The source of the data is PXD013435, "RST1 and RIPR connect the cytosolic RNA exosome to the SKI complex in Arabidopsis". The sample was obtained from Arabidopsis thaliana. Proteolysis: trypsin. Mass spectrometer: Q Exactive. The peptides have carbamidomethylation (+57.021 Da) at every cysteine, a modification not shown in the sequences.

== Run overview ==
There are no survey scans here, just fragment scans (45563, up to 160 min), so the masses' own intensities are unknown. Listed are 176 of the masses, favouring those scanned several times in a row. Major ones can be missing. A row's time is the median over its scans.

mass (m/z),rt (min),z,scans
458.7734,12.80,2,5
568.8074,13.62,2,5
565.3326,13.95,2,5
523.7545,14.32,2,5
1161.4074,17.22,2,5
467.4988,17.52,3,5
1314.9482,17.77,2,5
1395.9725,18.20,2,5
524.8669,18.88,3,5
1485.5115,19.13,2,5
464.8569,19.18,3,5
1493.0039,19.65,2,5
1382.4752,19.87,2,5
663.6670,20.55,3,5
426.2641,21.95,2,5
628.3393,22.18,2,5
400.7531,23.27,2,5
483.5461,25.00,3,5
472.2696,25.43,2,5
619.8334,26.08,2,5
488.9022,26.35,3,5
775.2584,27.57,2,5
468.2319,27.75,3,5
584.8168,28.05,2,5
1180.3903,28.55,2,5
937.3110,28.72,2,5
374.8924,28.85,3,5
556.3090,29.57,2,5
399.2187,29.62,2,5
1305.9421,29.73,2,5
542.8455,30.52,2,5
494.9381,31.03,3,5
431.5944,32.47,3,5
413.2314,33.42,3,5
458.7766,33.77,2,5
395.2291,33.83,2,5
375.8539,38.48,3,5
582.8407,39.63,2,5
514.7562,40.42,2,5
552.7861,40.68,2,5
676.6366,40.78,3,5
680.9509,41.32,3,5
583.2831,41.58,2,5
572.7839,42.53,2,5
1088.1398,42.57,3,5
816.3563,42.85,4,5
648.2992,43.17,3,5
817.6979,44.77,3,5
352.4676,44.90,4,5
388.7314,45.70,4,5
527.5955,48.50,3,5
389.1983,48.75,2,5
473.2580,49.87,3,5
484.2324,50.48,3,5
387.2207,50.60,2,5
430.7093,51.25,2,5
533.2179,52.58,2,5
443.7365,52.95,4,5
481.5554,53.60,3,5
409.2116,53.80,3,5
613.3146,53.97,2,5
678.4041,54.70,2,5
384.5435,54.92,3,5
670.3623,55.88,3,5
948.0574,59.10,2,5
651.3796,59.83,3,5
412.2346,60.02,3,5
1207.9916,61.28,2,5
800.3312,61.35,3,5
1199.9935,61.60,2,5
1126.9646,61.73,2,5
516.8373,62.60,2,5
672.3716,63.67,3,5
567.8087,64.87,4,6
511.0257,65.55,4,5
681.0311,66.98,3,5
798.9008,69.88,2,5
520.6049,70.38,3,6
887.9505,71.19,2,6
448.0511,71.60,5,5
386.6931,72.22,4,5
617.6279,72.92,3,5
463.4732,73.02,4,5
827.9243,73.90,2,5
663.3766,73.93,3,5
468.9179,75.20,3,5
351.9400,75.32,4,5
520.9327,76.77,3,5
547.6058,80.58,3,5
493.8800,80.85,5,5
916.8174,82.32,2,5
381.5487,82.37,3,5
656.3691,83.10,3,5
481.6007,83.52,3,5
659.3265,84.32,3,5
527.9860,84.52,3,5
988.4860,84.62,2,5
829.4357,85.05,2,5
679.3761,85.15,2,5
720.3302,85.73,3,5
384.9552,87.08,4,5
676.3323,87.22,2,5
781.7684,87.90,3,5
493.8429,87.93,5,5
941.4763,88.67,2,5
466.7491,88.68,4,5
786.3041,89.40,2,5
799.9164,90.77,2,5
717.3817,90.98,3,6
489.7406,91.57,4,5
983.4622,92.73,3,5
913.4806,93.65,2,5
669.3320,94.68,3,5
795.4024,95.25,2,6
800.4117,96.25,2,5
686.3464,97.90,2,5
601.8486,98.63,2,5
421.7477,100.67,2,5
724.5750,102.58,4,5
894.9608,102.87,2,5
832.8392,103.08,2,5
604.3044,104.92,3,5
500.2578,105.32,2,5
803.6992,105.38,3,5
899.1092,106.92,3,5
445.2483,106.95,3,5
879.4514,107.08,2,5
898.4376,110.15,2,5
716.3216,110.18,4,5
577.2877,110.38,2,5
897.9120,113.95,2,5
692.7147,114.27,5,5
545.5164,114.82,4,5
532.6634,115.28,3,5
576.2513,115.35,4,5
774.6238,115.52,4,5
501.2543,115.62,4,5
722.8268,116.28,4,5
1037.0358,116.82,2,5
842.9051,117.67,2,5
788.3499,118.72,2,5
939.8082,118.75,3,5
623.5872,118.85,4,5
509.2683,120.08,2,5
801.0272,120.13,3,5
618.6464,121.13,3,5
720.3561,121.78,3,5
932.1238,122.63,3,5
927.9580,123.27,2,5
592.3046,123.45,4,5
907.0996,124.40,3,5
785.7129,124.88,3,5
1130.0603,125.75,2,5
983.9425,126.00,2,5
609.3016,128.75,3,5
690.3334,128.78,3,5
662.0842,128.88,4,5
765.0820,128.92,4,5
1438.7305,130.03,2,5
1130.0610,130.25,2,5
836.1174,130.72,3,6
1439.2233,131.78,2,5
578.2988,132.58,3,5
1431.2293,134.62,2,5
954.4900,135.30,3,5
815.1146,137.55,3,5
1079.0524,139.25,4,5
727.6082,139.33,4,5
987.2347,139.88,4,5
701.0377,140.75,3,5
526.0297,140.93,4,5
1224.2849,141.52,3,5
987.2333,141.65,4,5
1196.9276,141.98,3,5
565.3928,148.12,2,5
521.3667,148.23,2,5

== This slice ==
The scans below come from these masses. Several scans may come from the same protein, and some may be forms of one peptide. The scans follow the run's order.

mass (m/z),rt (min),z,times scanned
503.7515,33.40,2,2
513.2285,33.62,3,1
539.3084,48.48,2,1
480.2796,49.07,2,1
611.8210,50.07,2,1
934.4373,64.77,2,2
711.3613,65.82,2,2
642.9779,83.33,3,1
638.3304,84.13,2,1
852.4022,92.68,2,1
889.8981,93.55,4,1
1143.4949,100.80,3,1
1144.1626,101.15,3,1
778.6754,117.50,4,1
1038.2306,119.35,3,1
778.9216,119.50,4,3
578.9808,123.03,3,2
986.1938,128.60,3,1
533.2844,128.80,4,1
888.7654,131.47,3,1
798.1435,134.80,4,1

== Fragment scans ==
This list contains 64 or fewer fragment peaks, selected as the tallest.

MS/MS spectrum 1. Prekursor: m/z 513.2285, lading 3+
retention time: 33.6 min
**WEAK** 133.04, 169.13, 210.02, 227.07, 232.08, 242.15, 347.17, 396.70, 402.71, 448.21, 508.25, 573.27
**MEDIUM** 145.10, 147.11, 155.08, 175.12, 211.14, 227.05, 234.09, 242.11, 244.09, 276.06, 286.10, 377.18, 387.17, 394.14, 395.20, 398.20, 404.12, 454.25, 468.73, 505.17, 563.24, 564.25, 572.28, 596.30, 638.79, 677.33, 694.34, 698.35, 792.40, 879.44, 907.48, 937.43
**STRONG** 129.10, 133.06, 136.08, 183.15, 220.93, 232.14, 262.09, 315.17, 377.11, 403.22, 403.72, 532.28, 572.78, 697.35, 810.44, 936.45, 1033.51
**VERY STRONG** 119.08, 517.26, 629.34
Likeliest peptide: TCDQPGSYPGKDGR
Posterior probability: 0.99
Source protein: hypothetical protein (At1g16520, A0A178W1A5)
Marked peaks: 175.12 = y1 +R; 232.14 = y2 +G; 347.17 = y3 +D; 532.28 = y5 +GK; 629.34 = y6 +P; 315.17 = y6++; 792.40 = y7 +Y; 396.70 = y7++; 879.44 = y8 +S; 936.45 = y9 +G; 468.73 = y9++; 1033.51 = y10 +P; 517.26 = y10++; 638.79 = y12++ +DQ; 262.09 = b2 +TC; 377.11 = b3 +D; 505.17 = b4 +Q; 508.25 = y10-H2O++; 572.28 = y11-H2O++; 572.78 = y11-NH3++; 234.09 = a2; 155.08 = internal PG; 242.11 = internal PGS; 244.09 = internal DQ; 276.06 = internal CD; 398.20 = internal PGKD; 404.12 = internal CDQ; 133.04 = immonium C(cam); 136.08 = immonium Y

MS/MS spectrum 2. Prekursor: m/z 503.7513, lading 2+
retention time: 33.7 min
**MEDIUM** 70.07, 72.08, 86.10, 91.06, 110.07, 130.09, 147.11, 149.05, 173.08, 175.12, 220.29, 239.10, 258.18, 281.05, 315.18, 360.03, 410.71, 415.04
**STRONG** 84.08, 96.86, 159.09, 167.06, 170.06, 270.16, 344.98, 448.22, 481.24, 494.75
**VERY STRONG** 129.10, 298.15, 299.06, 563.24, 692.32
Likeliest peptide: KWPAMM(ox)AR
Posterior probability: 0.15
Next best: KWPAM(ox)MAR - 0.15
These differ only in where the modification sits.
Source protein: hypothetical protein (AT9943_LOCUS10528, A0A7G2EJJ7), if the peptide is right
Marked peaks (top candidate): 175.12 = y1 +R; 692.32 = y6; 315.18 = b2 +KW; 298.15 = b2-NH3; 494.75 = p-H2O++; 70.07 = immonium P; 84.08 = immonium K-NH3; 159.09 = immonium W

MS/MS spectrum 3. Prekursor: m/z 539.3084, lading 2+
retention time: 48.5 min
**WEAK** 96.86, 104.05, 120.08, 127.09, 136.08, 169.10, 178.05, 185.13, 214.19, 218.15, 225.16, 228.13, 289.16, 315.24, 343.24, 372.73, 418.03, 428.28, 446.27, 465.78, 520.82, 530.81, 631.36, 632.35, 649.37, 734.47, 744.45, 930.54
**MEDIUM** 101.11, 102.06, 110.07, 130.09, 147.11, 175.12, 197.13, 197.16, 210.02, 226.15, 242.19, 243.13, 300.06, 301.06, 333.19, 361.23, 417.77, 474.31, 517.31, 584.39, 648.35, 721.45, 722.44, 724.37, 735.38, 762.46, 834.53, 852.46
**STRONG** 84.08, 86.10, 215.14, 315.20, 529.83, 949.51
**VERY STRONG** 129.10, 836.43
Likeliest peptide: KITSMAIASR
Posterior probability: 0.99
Source protein: hypothetical protein (At1g16520, A0A178W1A5)
Marked peaks: 175.12 = y1 +R; 333.19 = y3 +AS; 446.27 = y4 +I; 517.31 = y5 +A; 648.35 = y6 +M; 735.38 = y7 +S; 836.43 = y8 +T; 949.51 = y9 +I; 242.19 = b2 +KI; 343.24 = b3 +T; 632.35 = b6 +SMA; 225.16 = b2-NH3; 101.11 = a1; 214.19 = a2; 315.24 = a3; 84.08 = immonium K-NH3; 86.10 = immonium L/I; 104.05 = immonium M
Likely also present: ELLHRIPAK (2+, m/z 538.83): 147.11 = y1; 218.15 = y2; 243.13 = b2; 315.20 = y3; 428.28 = y4; 584.39 = y5; 721.45 = y6; 762.46 = b6; 834.53 = y7

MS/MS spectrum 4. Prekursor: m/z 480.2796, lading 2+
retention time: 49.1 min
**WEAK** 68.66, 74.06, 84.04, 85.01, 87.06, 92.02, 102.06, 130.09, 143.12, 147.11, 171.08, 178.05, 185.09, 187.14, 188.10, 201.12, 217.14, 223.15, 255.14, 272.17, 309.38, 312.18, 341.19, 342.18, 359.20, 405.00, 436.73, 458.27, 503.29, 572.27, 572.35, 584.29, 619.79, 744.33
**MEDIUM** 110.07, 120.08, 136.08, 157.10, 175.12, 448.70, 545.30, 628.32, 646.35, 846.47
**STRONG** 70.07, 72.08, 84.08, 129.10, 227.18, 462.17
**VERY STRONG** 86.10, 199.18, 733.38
Likeliest peptide: IISTSVSPR
Posterior probability: 0.99
Source protein: hypothetical protein (At1g16520, A0A178W1A5)
Marked peaks: 175.12 = y1 +R; 272.17 = y2 +P; 359.20 = y3 +S; 458.27 = y4 +V; 545.30 = y5 +S; 646.35 = y6 +T; 733.38 = y7 +S; 846.47 = y8 +I; 227.18 = b2 +II; 255.14 = y2-NH3; 341.19 = y3-H2O; 342.18 = y3-NH3; 199.18 = a2; 157.10 = internal SP-CO; 185.09 = internal SP; 201.12 = internal IS; 70.07 = immonium P; 72.08 = immonium V; 74.06 = immonium T; 86.10 = immonium L/I

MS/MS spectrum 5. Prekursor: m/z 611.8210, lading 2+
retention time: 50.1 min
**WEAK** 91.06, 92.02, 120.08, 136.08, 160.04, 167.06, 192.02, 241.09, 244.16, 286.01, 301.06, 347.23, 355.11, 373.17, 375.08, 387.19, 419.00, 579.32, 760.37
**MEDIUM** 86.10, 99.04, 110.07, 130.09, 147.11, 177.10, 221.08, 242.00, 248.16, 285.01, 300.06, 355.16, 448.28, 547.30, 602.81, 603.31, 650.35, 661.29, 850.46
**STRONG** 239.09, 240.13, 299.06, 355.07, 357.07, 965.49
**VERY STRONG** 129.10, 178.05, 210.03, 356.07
Likeliest peptide: EKDSLAMTVTK
Posterior probability: 0.99
Source protein: hypothetical protein (At1g16520, A0A178W1A5)
Marked peaks: 147.11 = y1 +K; 248.16 = y2 +T; 347.23 = y3 +V; 448.28 = y4 +T; 579.32 = y5 +M; 650.35 = y6 +A; 850.46 = y8 +SL; 965.49 = y9 +D; 547.30 = y10++ +K; 373.17 = b3 +EKD; 129.10 = y1-H2O; 130.09 = y1-NH3; 240.13 = b2-H2O; 355.16 = b3-H2O; 602.81 = p-H2O++; 603.31 = p-NH3++; 387.19 = internal DSLA; 86.10 = immonium L/I

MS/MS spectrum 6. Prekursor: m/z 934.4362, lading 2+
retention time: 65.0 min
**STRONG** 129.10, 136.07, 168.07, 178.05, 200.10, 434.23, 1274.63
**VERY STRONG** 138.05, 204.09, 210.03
Likeliest peptide: QAYSGSTDTNNPVVEASK
Posterior probability: 0.60
Source protein: hypothetical protein (At1g16520, A0A178W1A5), if the peptide is right
Marked peaks: 434.23 = y4; 1274.63 = y12; 200.10 = b2 +QA; 129.10 = y1-H2O; 136.07 = immonium Y

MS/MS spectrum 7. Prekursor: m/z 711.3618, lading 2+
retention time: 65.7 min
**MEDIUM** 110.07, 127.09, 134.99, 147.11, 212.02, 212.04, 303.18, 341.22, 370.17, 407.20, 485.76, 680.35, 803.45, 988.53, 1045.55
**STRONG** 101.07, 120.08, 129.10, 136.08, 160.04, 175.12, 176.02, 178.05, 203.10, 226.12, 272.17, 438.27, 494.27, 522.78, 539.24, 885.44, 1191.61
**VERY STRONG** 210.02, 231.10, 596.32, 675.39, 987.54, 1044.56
Likeliest peptide: TEFGPSQPFKGAR
Posterior probability: 0.99
Source protein: Adenosylhomocysteinase 1 (SAHH1, O23255)
Marked peaks: 175.12 = y1 +R; 303.18 = y3 +GA; 675.39 = y6 +PFK; 803.45 = y7 +Q; 987.54 = y9 +PS; 494.27 = y9++; 1044.56 = y10 +G; 522.78 = y10++; 1191.61 = y11 +F; 596.32 = y11++; 231.10 = b2 +TE; 485.76 = y9-NH3++; 203.10 = a2; 226.12 = internal QP; 370.17 = internal GPSQ; 101.07 = immonium Q; 120.08 = immonium F

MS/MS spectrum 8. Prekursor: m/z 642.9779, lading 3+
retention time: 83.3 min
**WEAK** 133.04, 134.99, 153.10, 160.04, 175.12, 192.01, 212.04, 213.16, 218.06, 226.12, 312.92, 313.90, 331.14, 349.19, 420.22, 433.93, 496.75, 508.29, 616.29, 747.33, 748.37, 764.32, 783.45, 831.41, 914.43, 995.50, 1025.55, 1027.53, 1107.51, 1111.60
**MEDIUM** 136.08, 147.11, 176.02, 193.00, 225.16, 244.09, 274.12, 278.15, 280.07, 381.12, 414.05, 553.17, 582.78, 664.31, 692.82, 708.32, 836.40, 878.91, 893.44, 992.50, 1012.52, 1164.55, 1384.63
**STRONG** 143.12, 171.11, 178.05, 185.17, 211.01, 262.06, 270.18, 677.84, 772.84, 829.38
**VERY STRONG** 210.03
Likeliest peptide: VAVICGYGDVGKGCAAAMK
Posterior probability: 0.99
Source protein: Adenosylhomocysteinase 1 (SAHH1, O23255) (or a close relative)
Marked peaks: 147.11 = y1 +K; 278.15 = y2 +M; 349.19 = y3 +A; 420.22 = y4 +A; 708.32 = y7 +GCA; 836.40 = y8 +K; 893.44 = y9 +G; 992.50 = y10 +V; 496.75 = y10++; 1164.55 = y12 +GD; 582.78 = y12++; 664.31 = y13++ +Y; 1384.63 = y14 +G; 692.82 = y14++; 772.84 = y15++ +C; 829.38 = y16++ +I; 878.91 = y17++ +V; 914.43 = y18++ +A; 171.11 = b2 +VA; 270.18 = b3 +V; 764.32 = y15-NH3++; 153.10 = b2-H2O; 143.12 = a2; 185.17 = internal VI-CO; 213.16 = internal VI; 218.06 = internal CG; 274.12 = internal IC; 331.14 = internal ICG; 381.12 = internal CGY; 133.04 = immonium C(cam); 136.08 = immonium Y

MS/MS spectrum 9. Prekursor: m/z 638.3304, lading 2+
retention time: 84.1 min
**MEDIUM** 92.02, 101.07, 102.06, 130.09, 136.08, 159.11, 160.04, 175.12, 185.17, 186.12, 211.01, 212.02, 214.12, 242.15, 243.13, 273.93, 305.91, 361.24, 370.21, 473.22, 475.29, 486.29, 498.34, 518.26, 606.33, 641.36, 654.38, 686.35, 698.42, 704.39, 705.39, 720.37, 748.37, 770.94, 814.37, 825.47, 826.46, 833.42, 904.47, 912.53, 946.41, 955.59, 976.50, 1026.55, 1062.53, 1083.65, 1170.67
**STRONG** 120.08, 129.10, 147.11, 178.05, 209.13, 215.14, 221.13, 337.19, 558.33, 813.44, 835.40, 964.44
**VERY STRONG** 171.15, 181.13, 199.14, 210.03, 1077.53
Likeliest peptide: VVLEDNMNLTK
Posterior probability: 0.90
Source protein: hypothetical protein (At1g16520, A0A178W1A5)
Marked peaks: 147.11 = y1 +K; 361.24 = y3 +LT; 475.29 = y4 +N; 606.33 = y5 +M; 720.37 = y6 +N; 835.40 = y7 +D; 964.44 = y8 +E; 1077.53 = y9 +L; 199.14 = b2 +VV; 129.10 = y1-H2O; 130.09 = y1-NH3; 181.13 = b2-H2O; 171.15 = a2; 215.14 = internal LT; 243.13 = internal LE; 473.22 = internal NMNL; 102.06 = immonium E

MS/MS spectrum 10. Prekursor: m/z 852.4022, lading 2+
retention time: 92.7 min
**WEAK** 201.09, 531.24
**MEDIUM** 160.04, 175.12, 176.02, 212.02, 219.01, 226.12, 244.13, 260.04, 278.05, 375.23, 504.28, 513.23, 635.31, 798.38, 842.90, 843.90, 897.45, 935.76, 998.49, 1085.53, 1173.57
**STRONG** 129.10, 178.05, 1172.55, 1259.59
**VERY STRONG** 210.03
Likeliest peptide: no peptide assigned

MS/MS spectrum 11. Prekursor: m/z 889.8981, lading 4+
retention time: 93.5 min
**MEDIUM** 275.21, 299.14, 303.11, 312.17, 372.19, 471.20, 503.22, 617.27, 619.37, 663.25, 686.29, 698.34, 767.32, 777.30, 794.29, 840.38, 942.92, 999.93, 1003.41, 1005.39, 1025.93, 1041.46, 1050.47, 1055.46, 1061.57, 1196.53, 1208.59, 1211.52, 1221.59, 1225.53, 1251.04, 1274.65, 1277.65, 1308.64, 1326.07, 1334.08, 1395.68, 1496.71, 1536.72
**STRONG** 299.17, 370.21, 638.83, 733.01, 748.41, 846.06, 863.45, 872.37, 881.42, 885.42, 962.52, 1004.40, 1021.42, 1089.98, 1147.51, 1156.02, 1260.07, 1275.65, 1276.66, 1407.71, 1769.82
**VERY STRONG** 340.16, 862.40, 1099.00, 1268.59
Likeliest peptide: NIAACSSWMPQNPTNDGSETSSCVVDESEKKK
Posterior probability: 0.99
Source protein: Double-stranded RNA-binding protein 4 (DBR4, Q8H1D4)
Marked peaks: 275.21 = y2 +KK; 619.37 = y5 +SEK; 748.41 = y6 +E; 863.45 = y7 +D; 962.52 = y8 +V; 1061.57 = y9 +V; 1221.59 = y10 +C; 1308.64 = y11 +S; 1395.68 = y12 +S; 698.34 = y12++; 1496.71 = y13 +T; 1769.82 = y16 +GSE; 885.42 = y16++; 942.92 = y17++ +D; 999.93 = y18++ +N; 1050.47 = y19++ +T; 1099.00 = y20++ +P; 733.01 = y20+++; 1156.02 = y21++ +N; 1268.59 = y23++ +PQ; 846.06 = y23+++; 1334.08 = y24++ +M; 299.17 = b3 +NIA; 370.21 = b4 +A; 617.27 = b6 +CS; 1021.42 = b9 +SWM; 1041.46 = y19-H2O++; 1089.98 = y20-H2O++; 1147.51 = y21-NH3++; 1211.52 = y22-NH3++; 1260.07 = y23-NH3++; 686.29 = b7-H2O; 872.37 = b8-H2O; 1003.41 = b9-H2O; 1004.40 = b9-NH3; 303.11 = internal AAC; 340.16 = internal PQN; 471.20 = internal MPQN

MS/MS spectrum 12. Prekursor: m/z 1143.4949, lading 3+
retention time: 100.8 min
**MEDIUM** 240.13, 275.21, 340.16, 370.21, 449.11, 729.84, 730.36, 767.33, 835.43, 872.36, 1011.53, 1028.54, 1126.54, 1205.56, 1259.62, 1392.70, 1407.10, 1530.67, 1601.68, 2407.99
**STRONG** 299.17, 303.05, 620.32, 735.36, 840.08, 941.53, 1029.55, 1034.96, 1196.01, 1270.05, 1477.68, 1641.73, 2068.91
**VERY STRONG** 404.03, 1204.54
Against scan 11, this peptide measures about 128.10 Da lighter. Shared peaks include that scan's b3, b4 and y2. Moved by the same mass, divided by the ion's charge: that scan's y6 to 620.32 (y5 here), y7 to 735.36 (y6 here), y16 to 1641.73 (y15 here), y20++ to 1034.96 (y19++ here), y23++ to 1204.54 (y22++ here).
Likeliest peptide: NIAACSSWMPQNPTNDGSETSSCVVDESEKK
Posterior probability: 0.90
Source protein: Double-stranded RNA-binding protein 4 (DBR4, Q8H1D4)
Marked peaks: 275.21 = y2 +KK; 620.32 = y5 +ESE; 735.36 = y6 +D; 1641.73 = y15; 2068.91 = y19; 1034.96 = y19++; 1204.54 = y22++ +PQN; 1270.05 = y23++ +M; 299.17 = b3 +NIA; 370.21 = b4 +A; 1196.01 = y22-NH3++; 872.36 = b8-H2O; 340.16 = internal PQN

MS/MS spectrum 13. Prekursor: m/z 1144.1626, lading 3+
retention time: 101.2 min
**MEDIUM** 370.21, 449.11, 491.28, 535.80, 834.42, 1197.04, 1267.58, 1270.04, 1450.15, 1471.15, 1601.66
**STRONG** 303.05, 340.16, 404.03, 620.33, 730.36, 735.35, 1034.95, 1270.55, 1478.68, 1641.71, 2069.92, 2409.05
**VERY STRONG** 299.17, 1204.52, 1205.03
Likeliest peptide: NIAACSSWMPQNPTNDGSETSSCVVDESEKK selected as M+2
Posterior probability: 0.65
Next best: NIAACSSWMPQN(deam)PTNDGSETSSCVVDESEKK selected as M+1 - 0.20
The 1 Da shift has two readings: isotope or deamidation.
Source protein: Double-stranded RNA-binding protein 4 (DBR4, Q8H1D4)
Marked peaks (top candidate): 491.28 = y4; 620.33 = y5 +E; 735.35 = y6 +D; 834.42 = y7 +V; 1267.58 = y11; 1641.71 = y15; 1034.95 = y19++; 1204.52 = y22++ +PQN; 1270.04 = y23++ +M; 1450.15 = y26++ +SSW; 299.17 = b3 +NIA; 370.21 = b4 +A; 340.16 = internal PQN; 1270.55 = y23++ isotope

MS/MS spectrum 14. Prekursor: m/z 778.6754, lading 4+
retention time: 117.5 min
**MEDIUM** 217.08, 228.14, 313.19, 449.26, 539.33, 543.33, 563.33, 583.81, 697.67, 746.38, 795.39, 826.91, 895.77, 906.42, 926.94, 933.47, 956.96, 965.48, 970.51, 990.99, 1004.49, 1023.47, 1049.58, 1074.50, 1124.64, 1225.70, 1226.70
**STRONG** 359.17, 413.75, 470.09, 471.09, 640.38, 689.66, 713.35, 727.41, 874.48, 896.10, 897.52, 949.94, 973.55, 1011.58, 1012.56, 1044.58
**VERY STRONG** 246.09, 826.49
Likeliest peptide: MNIASSSLPIPHNPTNVITLNAPAANGIKR
Posterior probability: 0.90
Source protein: Double-stranded RNA-binding protein 4 (DBR4, Q8H1D4)
Marked peaks: 826.49 = y8; 413.75 = y8++; 897.52 = y9 +A; 449.26 = y9++; 1011.58 = y10 +N; 1124.64 = y11 +L; 1225.70 = y12 +T; 1049.58 = y20++; 246.09 = b2 +MN; 359.17 = b3 +I; 1226.70 = y12 isotope

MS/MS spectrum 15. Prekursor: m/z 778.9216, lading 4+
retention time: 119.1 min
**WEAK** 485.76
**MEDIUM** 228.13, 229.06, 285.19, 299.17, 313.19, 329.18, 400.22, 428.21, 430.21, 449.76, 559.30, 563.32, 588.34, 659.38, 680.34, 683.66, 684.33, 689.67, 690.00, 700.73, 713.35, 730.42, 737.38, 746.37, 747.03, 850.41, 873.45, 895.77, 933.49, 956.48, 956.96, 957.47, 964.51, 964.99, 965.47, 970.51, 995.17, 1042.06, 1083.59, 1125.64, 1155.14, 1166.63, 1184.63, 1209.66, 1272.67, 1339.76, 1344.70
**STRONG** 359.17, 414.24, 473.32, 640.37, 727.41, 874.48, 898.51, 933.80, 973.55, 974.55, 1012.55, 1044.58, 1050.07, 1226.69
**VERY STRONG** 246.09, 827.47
Against scan 14, this peptide measures about 0.98 Da heavier. Recurring here: scan 14's b2 and b3. Moved by the same mass, divided by the ion's charge: scan 14's y8 to 827.47, y8++ to 414.24, y9 to 898.51, y9++ to 449.76, y10 to 1012.55.
Likeliest peptide: MNIASSSLPIPHNPTNVITLNAPAAN(deam)GIKR
Posterior probability: 0.98
Source protein: Double-stranded RNA-binding protein 4 (DBR4, Q8H1D4)
Marked peaks: 473.32 = y4; 588.34 = y5 +N(deam); 659.38 = y6 +A; 730.42 = y7 +A; 827.47 = y8 +P; 414.24 = y8++; 898.51 = y9 +A; 449.76 = y9++; 1012.55 = y10 +N; 1125.64 = y11 +L; 563.32 = y11++; 1226.69 = y12 +T; 1339.76 = y13 +I; 1050.07 = y20++; 1155.14 = y22++ +PI; 246.09 = b2 +MN; 359.17 = b3 +I; 430.21 = b4 +A; 1209.66 = y12-NH3; 229.06 = b2-NH3; 1042.06 = b20-H2O++; 228.13 = internal NI; 299.17 = internal NIA; 329.18 = internal TLN; 400.22 = internal TLNA; 559.30 = internal PIPHN

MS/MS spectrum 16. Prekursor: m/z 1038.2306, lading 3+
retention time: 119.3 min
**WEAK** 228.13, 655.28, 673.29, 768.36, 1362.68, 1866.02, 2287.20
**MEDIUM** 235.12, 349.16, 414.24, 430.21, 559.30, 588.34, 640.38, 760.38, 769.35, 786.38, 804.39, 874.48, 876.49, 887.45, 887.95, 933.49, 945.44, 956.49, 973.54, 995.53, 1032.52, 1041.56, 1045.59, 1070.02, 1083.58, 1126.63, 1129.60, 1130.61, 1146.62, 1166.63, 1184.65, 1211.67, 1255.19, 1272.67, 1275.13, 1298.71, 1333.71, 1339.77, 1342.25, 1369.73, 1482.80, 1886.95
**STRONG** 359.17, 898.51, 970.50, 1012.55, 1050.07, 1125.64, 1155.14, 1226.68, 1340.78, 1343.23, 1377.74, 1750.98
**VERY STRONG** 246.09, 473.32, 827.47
The same neutral mass as scan 15, in a different charge state and at about the same time. Shared peaks include that scan's y8++, y9, y10, y11, y12, y13, y20++ and y22++.
Likeliest peptide: MNIASSSLPIPHNPTNVITLNAPAAN(deam)GIKR
Posterior probability: 0.99
Source protein: Double-stranded RNA-binding protein 4 (DBR4, Q8H1D4)
Marked peaks: 473.32 = y4; 588.34 = y5 +N(deam); 827.47 = y8 +PAA; 414.24 = y8++; 898.51 = y9 +A; 1012.55 = y10 +N; 1125.64 = y11 +L; 1226.68 = y12 +T; 1339.77 = y13 +I; 1750.98 = y17; 1050.07 = y20++ +PHN; 1155.14 = y22++ +PI; 1211.67 = y23++ +L; 1255.19 = y24++ +S; 1298.71 = y25++ +S; 1377.74 = y27++ +AS; 246.09 = b2 +MN; 359.17 = b3 +I; 430.21 = b4 +A; 804.39 = b8; 1362.68 = b13; 887.45 = b17++; 1886.95 = b18 +I; 995.53 = y10-NH3; 1041.56 = y20-NH3++; 1146.62 = y22-NH3++; 1333.71 = y26-NH3++; 1482.80 = y29-NH3++; 673.29 = b7-H2O; 786.38 = b8-H2O; 228.13 = internal NI; 235.12 = internal PH; 349.16 = internal PHN; 559.30 = internal PIPHN; 887.95 = b17++ isotope; 1340.78 = y13 isotope

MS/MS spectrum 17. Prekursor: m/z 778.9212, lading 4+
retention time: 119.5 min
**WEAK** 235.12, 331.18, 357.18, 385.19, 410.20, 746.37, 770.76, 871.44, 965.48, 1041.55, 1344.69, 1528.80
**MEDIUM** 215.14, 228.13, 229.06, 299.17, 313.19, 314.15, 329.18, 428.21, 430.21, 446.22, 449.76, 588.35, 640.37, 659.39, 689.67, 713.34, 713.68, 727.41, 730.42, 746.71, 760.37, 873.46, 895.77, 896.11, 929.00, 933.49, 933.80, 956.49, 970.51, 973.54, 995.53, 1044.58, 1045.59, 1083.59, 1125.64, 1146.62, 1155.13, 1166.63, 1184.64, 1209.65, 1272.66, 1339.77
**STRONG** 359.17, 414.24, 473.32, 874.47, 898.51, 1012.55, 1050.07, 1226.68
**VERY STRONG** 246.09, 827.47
The same precursor as scan 15 and at about the same time. Recurring here: scan 15's y9, y9++, y10, y11, y12, y13, y20++ and y22++.
Likeliest peptide: MNIASSSLPIPHNPTNVITLNAPAAN(deam)GIKR
Posterior probability: 0.99
Source protein: Double-stranded RNA-binding protein 4 (DBR4, Q8H1D4)
Marked peaks: 473.32 = y4; 588.35 = y5 +N(deam); 659.39 = y6 +A; 730.42 = y7 +A; 827.47 = y8 +P; 414.24 = y8++; 898.51 = y9 +A; 449.76 = y9++; 1012.55 = y10 +N; 1125.64 = y11 +L; 1226.68 = y12 +T; 1339.77 = y13 +I; 1050.07 = y20++; 1155.13 = y22++ +PI; 246.09 = b2 +MN; 359.17 = b3 +I; 430.21 = b4 +A; 995.53 = y10-NH3; 1209.65 = y12-NH3; 1041.55 = y20-NH3++; 1146.62 = y22-NH3++; 229.06 = b2-NH3; 331.18 = a3; 215.14 = internal IT; 228.13 = internal NI; 235.12 = internal PH; 299.17 = internal NIA; 329.18 = internal TLN; 357.18 = internal AN(deam)GI

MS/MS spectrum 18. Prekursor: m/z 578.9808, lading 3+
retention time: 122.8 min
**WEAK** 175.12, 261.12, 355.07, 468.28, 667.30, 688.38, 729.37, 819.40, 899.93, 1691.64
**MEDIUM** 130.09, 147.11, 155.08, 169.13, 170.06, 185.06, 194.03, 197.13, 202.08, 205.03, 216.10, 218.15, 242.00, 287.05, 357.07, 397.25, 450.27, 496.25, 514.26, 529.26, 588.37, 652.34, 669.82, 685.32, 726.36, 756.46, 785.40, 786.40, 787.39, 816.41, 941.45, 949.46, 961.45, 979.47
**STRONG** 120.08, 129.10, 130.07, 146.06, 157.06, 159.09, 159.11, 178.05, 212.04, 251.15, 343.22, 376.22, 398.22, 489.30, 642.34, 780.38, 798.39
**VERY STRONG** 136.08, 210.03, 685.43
Likeliest peptide: IHFMLSSYAPVISAAK
Posterior probability: 0.99
Source protein: Tubulin alpha-5 chain (TUBA5, B9DHQ0)
Marked peaks: 147.11 = y1 +K; 218.15 = y2 +A; 376.22 = y4 +SA; 489.30 = y5 +I; 588.37 = y6 +V; 685.43 = y7 +P; 343.22 = y7++; 756.46 = y8 +A; 251.15 = b2 +IH; 398.22 = b3 +F; 529.26 = b4 +M; 642.34 = b5 +L; 729.37 = b6 +S; 816.41 = b7 +S; 979.47 = b8 +Y; 129.10 = y1-H2O; 130.09 = y1-NH3; 798.39 = b7-H2O; 961.45 = b8-H2O; 169.13 = internal PV-CO; 197.13 = internal PV; 397.25 = internal PVIS; 468.28 = internal PVISA; 120.08 = immonium F; 136.08 = immonium Y

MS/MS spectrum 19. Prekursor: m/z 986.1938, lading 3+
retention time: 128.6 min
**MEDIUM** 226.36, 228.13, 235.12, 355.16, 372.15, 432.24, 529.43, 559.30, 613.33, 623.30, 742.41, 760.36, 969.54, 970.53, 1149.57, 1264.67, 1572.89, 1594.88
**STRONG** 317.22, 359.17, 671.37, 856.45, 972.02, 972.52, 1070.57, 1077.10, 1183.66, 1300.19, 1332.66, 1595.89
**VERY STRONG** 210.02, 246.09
Relative to scan 17, this peptide measures about 156.10 Da lighter. Recurring here: scan 17's b2 and b3. Moved by the same mass: that scan's y4 to 317.22 (y3 here), y5 to 432.24 (y4 here), y8 to 671.37 (y7 here), y9 to 742.41 (y8 here), y10 to 856.45 (y9 here).
Likeliest peptide: MNIASSSLPIPHNPTNVITLNAPAAN(deam)GIK
Posterior probability: 0.90
Source protein: Double-stranded RNA-binding protein 4 (DBR4, Q8H1D4)
Marked peaks: 317.22 = y3 +GIK; 432.24 = y4 +N(deam); 671.37 = y7 +PAA; 742.41 = y8 +A; 856.45 = y9 +N; 969.54 = y10 +L; 1070.57 = y11 +T; 1183.66 = y12 +I; 1594.88 = y16; 972.02 = y19++ +PHN; 1077.10 = y21++ +PI; 246.09 = b2 +MN; 359.17 = b3 +I; 228.13 = internal NI; 235.12 = internal PH; 355.16 = internal PAAN(deam); 559.30 = internal PIPHN; 972.52 = y19++ isotope

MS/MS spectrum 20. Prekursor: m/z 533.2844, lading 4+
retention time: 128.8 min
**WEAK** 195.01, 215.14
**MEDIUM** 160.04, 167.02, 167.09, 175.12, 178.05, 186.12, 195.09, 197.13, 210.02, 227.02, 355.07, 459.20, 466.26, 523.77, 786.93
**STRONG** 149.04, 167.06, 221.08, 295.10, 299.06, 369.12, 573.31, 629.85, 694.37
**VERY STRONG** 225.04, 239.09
Likeliest peptide: GHYTVGKEIVDLCLDRVR
Posterior probability: 0.99
Source protein: Tubulin alpha-5 chain (TUBA5, B9DHQ0)
Marked peaks: 175.12 = y1 +R; 466.26 = y7++; 523.77 = y8++ +D; 573.31 = y9++ +V; 629.85 = y10++ +I; 694.37 = y11++ +E; 786.93 = y13++ +GK; 195.09 = b2 +GH; 459.20 = b4 +YT; 167.09 = a2

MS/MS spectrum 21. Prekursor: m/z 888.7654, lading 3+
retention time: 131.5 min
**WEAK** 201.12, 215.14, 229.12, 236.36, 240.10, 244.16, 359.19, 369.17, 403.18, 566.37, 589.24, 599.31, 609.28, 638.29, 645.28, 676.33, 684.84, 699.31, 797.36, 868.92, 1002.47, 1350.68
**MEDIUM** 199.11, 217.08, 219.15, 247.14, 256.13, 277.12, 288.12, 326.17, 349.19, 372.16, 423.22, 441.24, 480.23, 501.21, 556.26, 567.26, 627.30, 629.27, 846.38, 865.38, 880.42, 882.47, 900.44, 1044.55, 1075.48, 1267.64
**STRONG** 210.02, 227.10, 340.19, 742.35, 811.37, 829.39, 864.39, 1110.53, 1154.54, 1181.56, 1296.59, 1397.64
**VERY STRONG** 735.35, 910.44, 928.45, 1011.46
Likeliest peptide: AYHEQLSVPEITN(deam)AVFEPASMMAK
Posterior probability: 0.99
Source protein: Tubulin alpha-5 chain (TUBA5, B9DHQ0)
Marked peaks: 349.19 = y3 +MAK; 480.23 = y4 +M; 567.26 = y5 +S; 735.35 = y7 +PA; 864.39 = y8 +E; 1011.46 = y9 +F; 1110.53 = y10 +V; 1181.56 = y11 +A; 1296.59 = y12 +N(deam); 1397.64 = y13 +T; 868.92 = y16++ +PEI; 372.16 = b3 +AYH; 501.21 = b4 +E; 629.27 = b5 +Q; 742.35 = b6 +L; 829.39 = b7 +S; 928.45 = b8 +V; 1154.54 = b10 +PE; 1267.64 = b11 +I; 684.84 = b12++ +T; 201.12 = y2-NH3; 846.38 = y8-H2O; 811.37 = b7-H2O; 910.44 = b8-H2O; 1350.68 = b12-H2O; 676.33 = b12-NH3++; 199.11 = internal PE-CO; 215.14 = internal IT; 217.08 = internal TN(deam); 219.15 = internal VF-CO; 227.10 = internal PE; 247.14 = internal VF; 256.13 = internal PAS; 277.12 = internal FE; 288.12 = internal TN(deam)A; 326.17 = internal VPE; 340.19 = internal PEI; 441.24 = internal PEIT; 556.26 = internal PEITN(deam); 589.24 = internal PASMMA; 627.30 = internal PEITN(deam)A

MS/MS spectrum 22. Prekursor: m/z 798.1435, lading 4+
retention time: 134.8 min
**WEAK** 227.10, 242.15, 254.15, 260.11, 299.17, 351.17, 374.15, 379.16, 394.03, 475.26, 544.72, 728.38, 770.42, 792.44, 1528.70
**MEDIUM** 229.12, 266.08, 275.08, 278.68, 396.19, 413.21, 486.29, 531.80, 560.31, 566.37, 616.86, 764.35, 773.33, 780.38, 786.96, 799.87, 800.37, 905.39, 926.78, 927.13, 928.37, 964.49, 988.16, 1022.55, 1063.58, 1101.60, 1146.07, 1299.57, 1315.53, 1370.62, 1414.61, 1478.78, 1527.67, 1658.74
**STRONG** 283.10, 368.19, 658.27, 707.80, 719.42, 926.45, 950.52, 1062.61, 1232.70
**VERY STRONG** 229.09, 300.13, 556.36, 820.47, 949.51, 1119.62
Likeliest peptide: NNAIVCNIGHFDNEIDMLGLETYPGVKR
Posterior probability: 0.90
Source protein: Adenosylhomocysteinase 1 (SAHH1, O23255) (or a close relative)
Marked peaks: 556.36 = y5; 278.68 = y5++; 719.42 = y6 +Y; 820.47 = y7 +T; 949.51 = y8 +E; 475.26 = y8++; 1062.61 = y9 +L; 531.80 = y9++; 1119.62 = y10 +G; 560.31 = y10++; 1232.70 = y11 +L; 616.86 = y11++; 1478.78 = y13 +DM; 1146.07 = y20++; 926.45 = y24+++; 229.09 = b2 +NN; 300.13 = b3 +A; 413.21 = b4 +I; 1101.60 = y10-H2O; 283.10 = b3-NH3; 396.19 = b4-NH3; 905.39 = b16-NH3++; 254.15 = internal PGV; 260.11 = internal VC; 275.08 = internal CN; 299.17 = internal NAI; 374.15 = internal VCN

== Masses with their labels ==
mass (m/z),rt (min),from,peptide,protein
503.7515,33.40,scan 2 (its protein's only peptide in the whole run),KWPAMM(ox)AR (only a guess),"hypothetical protein (A0A7G2EJJ7), if the peptide is right (rests on one peptide)"
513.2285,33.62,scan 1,TCDQPGSYPGKDGR,hypothetical protein (A0A178W1A5)
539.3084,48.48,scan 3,KITSMAIASR,hypothetical protein (A0A178W1A5)
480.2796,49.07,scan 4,IISTSVSPR,hypothetical protein (A0A178W1A5)
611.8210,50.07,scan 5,EKDSLAMTVTK,hypothetical protein (A0A178W1A5)
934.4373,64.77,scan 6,QAYSGSTDTNNPVVEASK (uncertain),"hypothetical protein (A0A178W1A5), if the peptide is right"
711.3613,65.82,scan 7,TEFGPSQPFKGAR,SAHH1
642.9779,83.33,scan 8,VAVICGYGDVGKGCAAAMK,SAHH1 (or a close relative)
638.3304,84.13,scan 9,VVLEDNMNLTK,hypothetical protein (A0A178W1A5)
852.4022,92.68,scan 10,unknown,-
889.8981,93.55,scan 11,NIAACSSWMPQNPTNDGSETSSCVVDESEKKK,DBR4
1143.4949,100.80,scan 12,NIAACSSWMPQNPTNDGSETSSCVVDESEKK,DBR4
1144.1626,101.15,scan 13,NIAACSSWMPQNPTNDGSETSSCVVDESEKK selected as M+2 (uncertain),DBR4
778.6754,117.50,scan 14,MNIASSSLPIPHNPTNVITLNAPAANGIKR,DBR4
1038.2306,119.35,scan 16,MNIASSSLPIPHNPTNVITLNAPAAN(deam)GIKR,DBR4
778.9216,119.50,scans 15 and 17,MNIASSSLPIPHNPTNVITLNAPAAN(deam)GIKR,DBR4
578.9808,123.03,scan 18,IHFMLSSYAPVISAAK,TUBA5
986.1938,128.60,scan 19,MNIASSSLPIPHNPTNVITLNAPAAN(deam)GIK,DBR4
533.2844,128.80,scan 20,GHYTVGKEIVDLCLDRVR,TUBA5
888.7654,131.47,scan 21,AYHEQLSVPEITN(deam)AVFEPASMMAK,TUBA5
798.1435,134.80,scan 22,NNAIVCNIGHFDNEIDMLGLETYPGVKR,SAHH1 (or a close relative)

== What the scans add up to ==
- Scans 1, 3, 4, 5 and 9: 5 peptides of hypothetical protein (At1g16520, A0A178W1A5). These scans cover residues 31-40, 85-106, 140-153 and 202-210 of its 325 residues. Scan 6 may belong here too.
- Scans 7, 8 and 22: 3 peptides of Adenosylhomocysteinase 1 (SAHH1, O23255). These scans cover residues 44-56, 264-282 and 341-368 of its 485 residues. 2 of the peptides could also come from a close relative.
- Scans 11, 12, 13, 14, 15, 16, 17 and 19: 4 peptides of Double-stranded RNA-binding protein 4 (DBR4, Q8H1D4). These scans cover residues 246-307 of its 355 residues.
- Scans 18, 20 and 21: 3 peptides of Tubulin alpha-5 chain (TUBA5, B9DHQ0). These scans cover residues 106-123 and 265-304 of its 450 residues.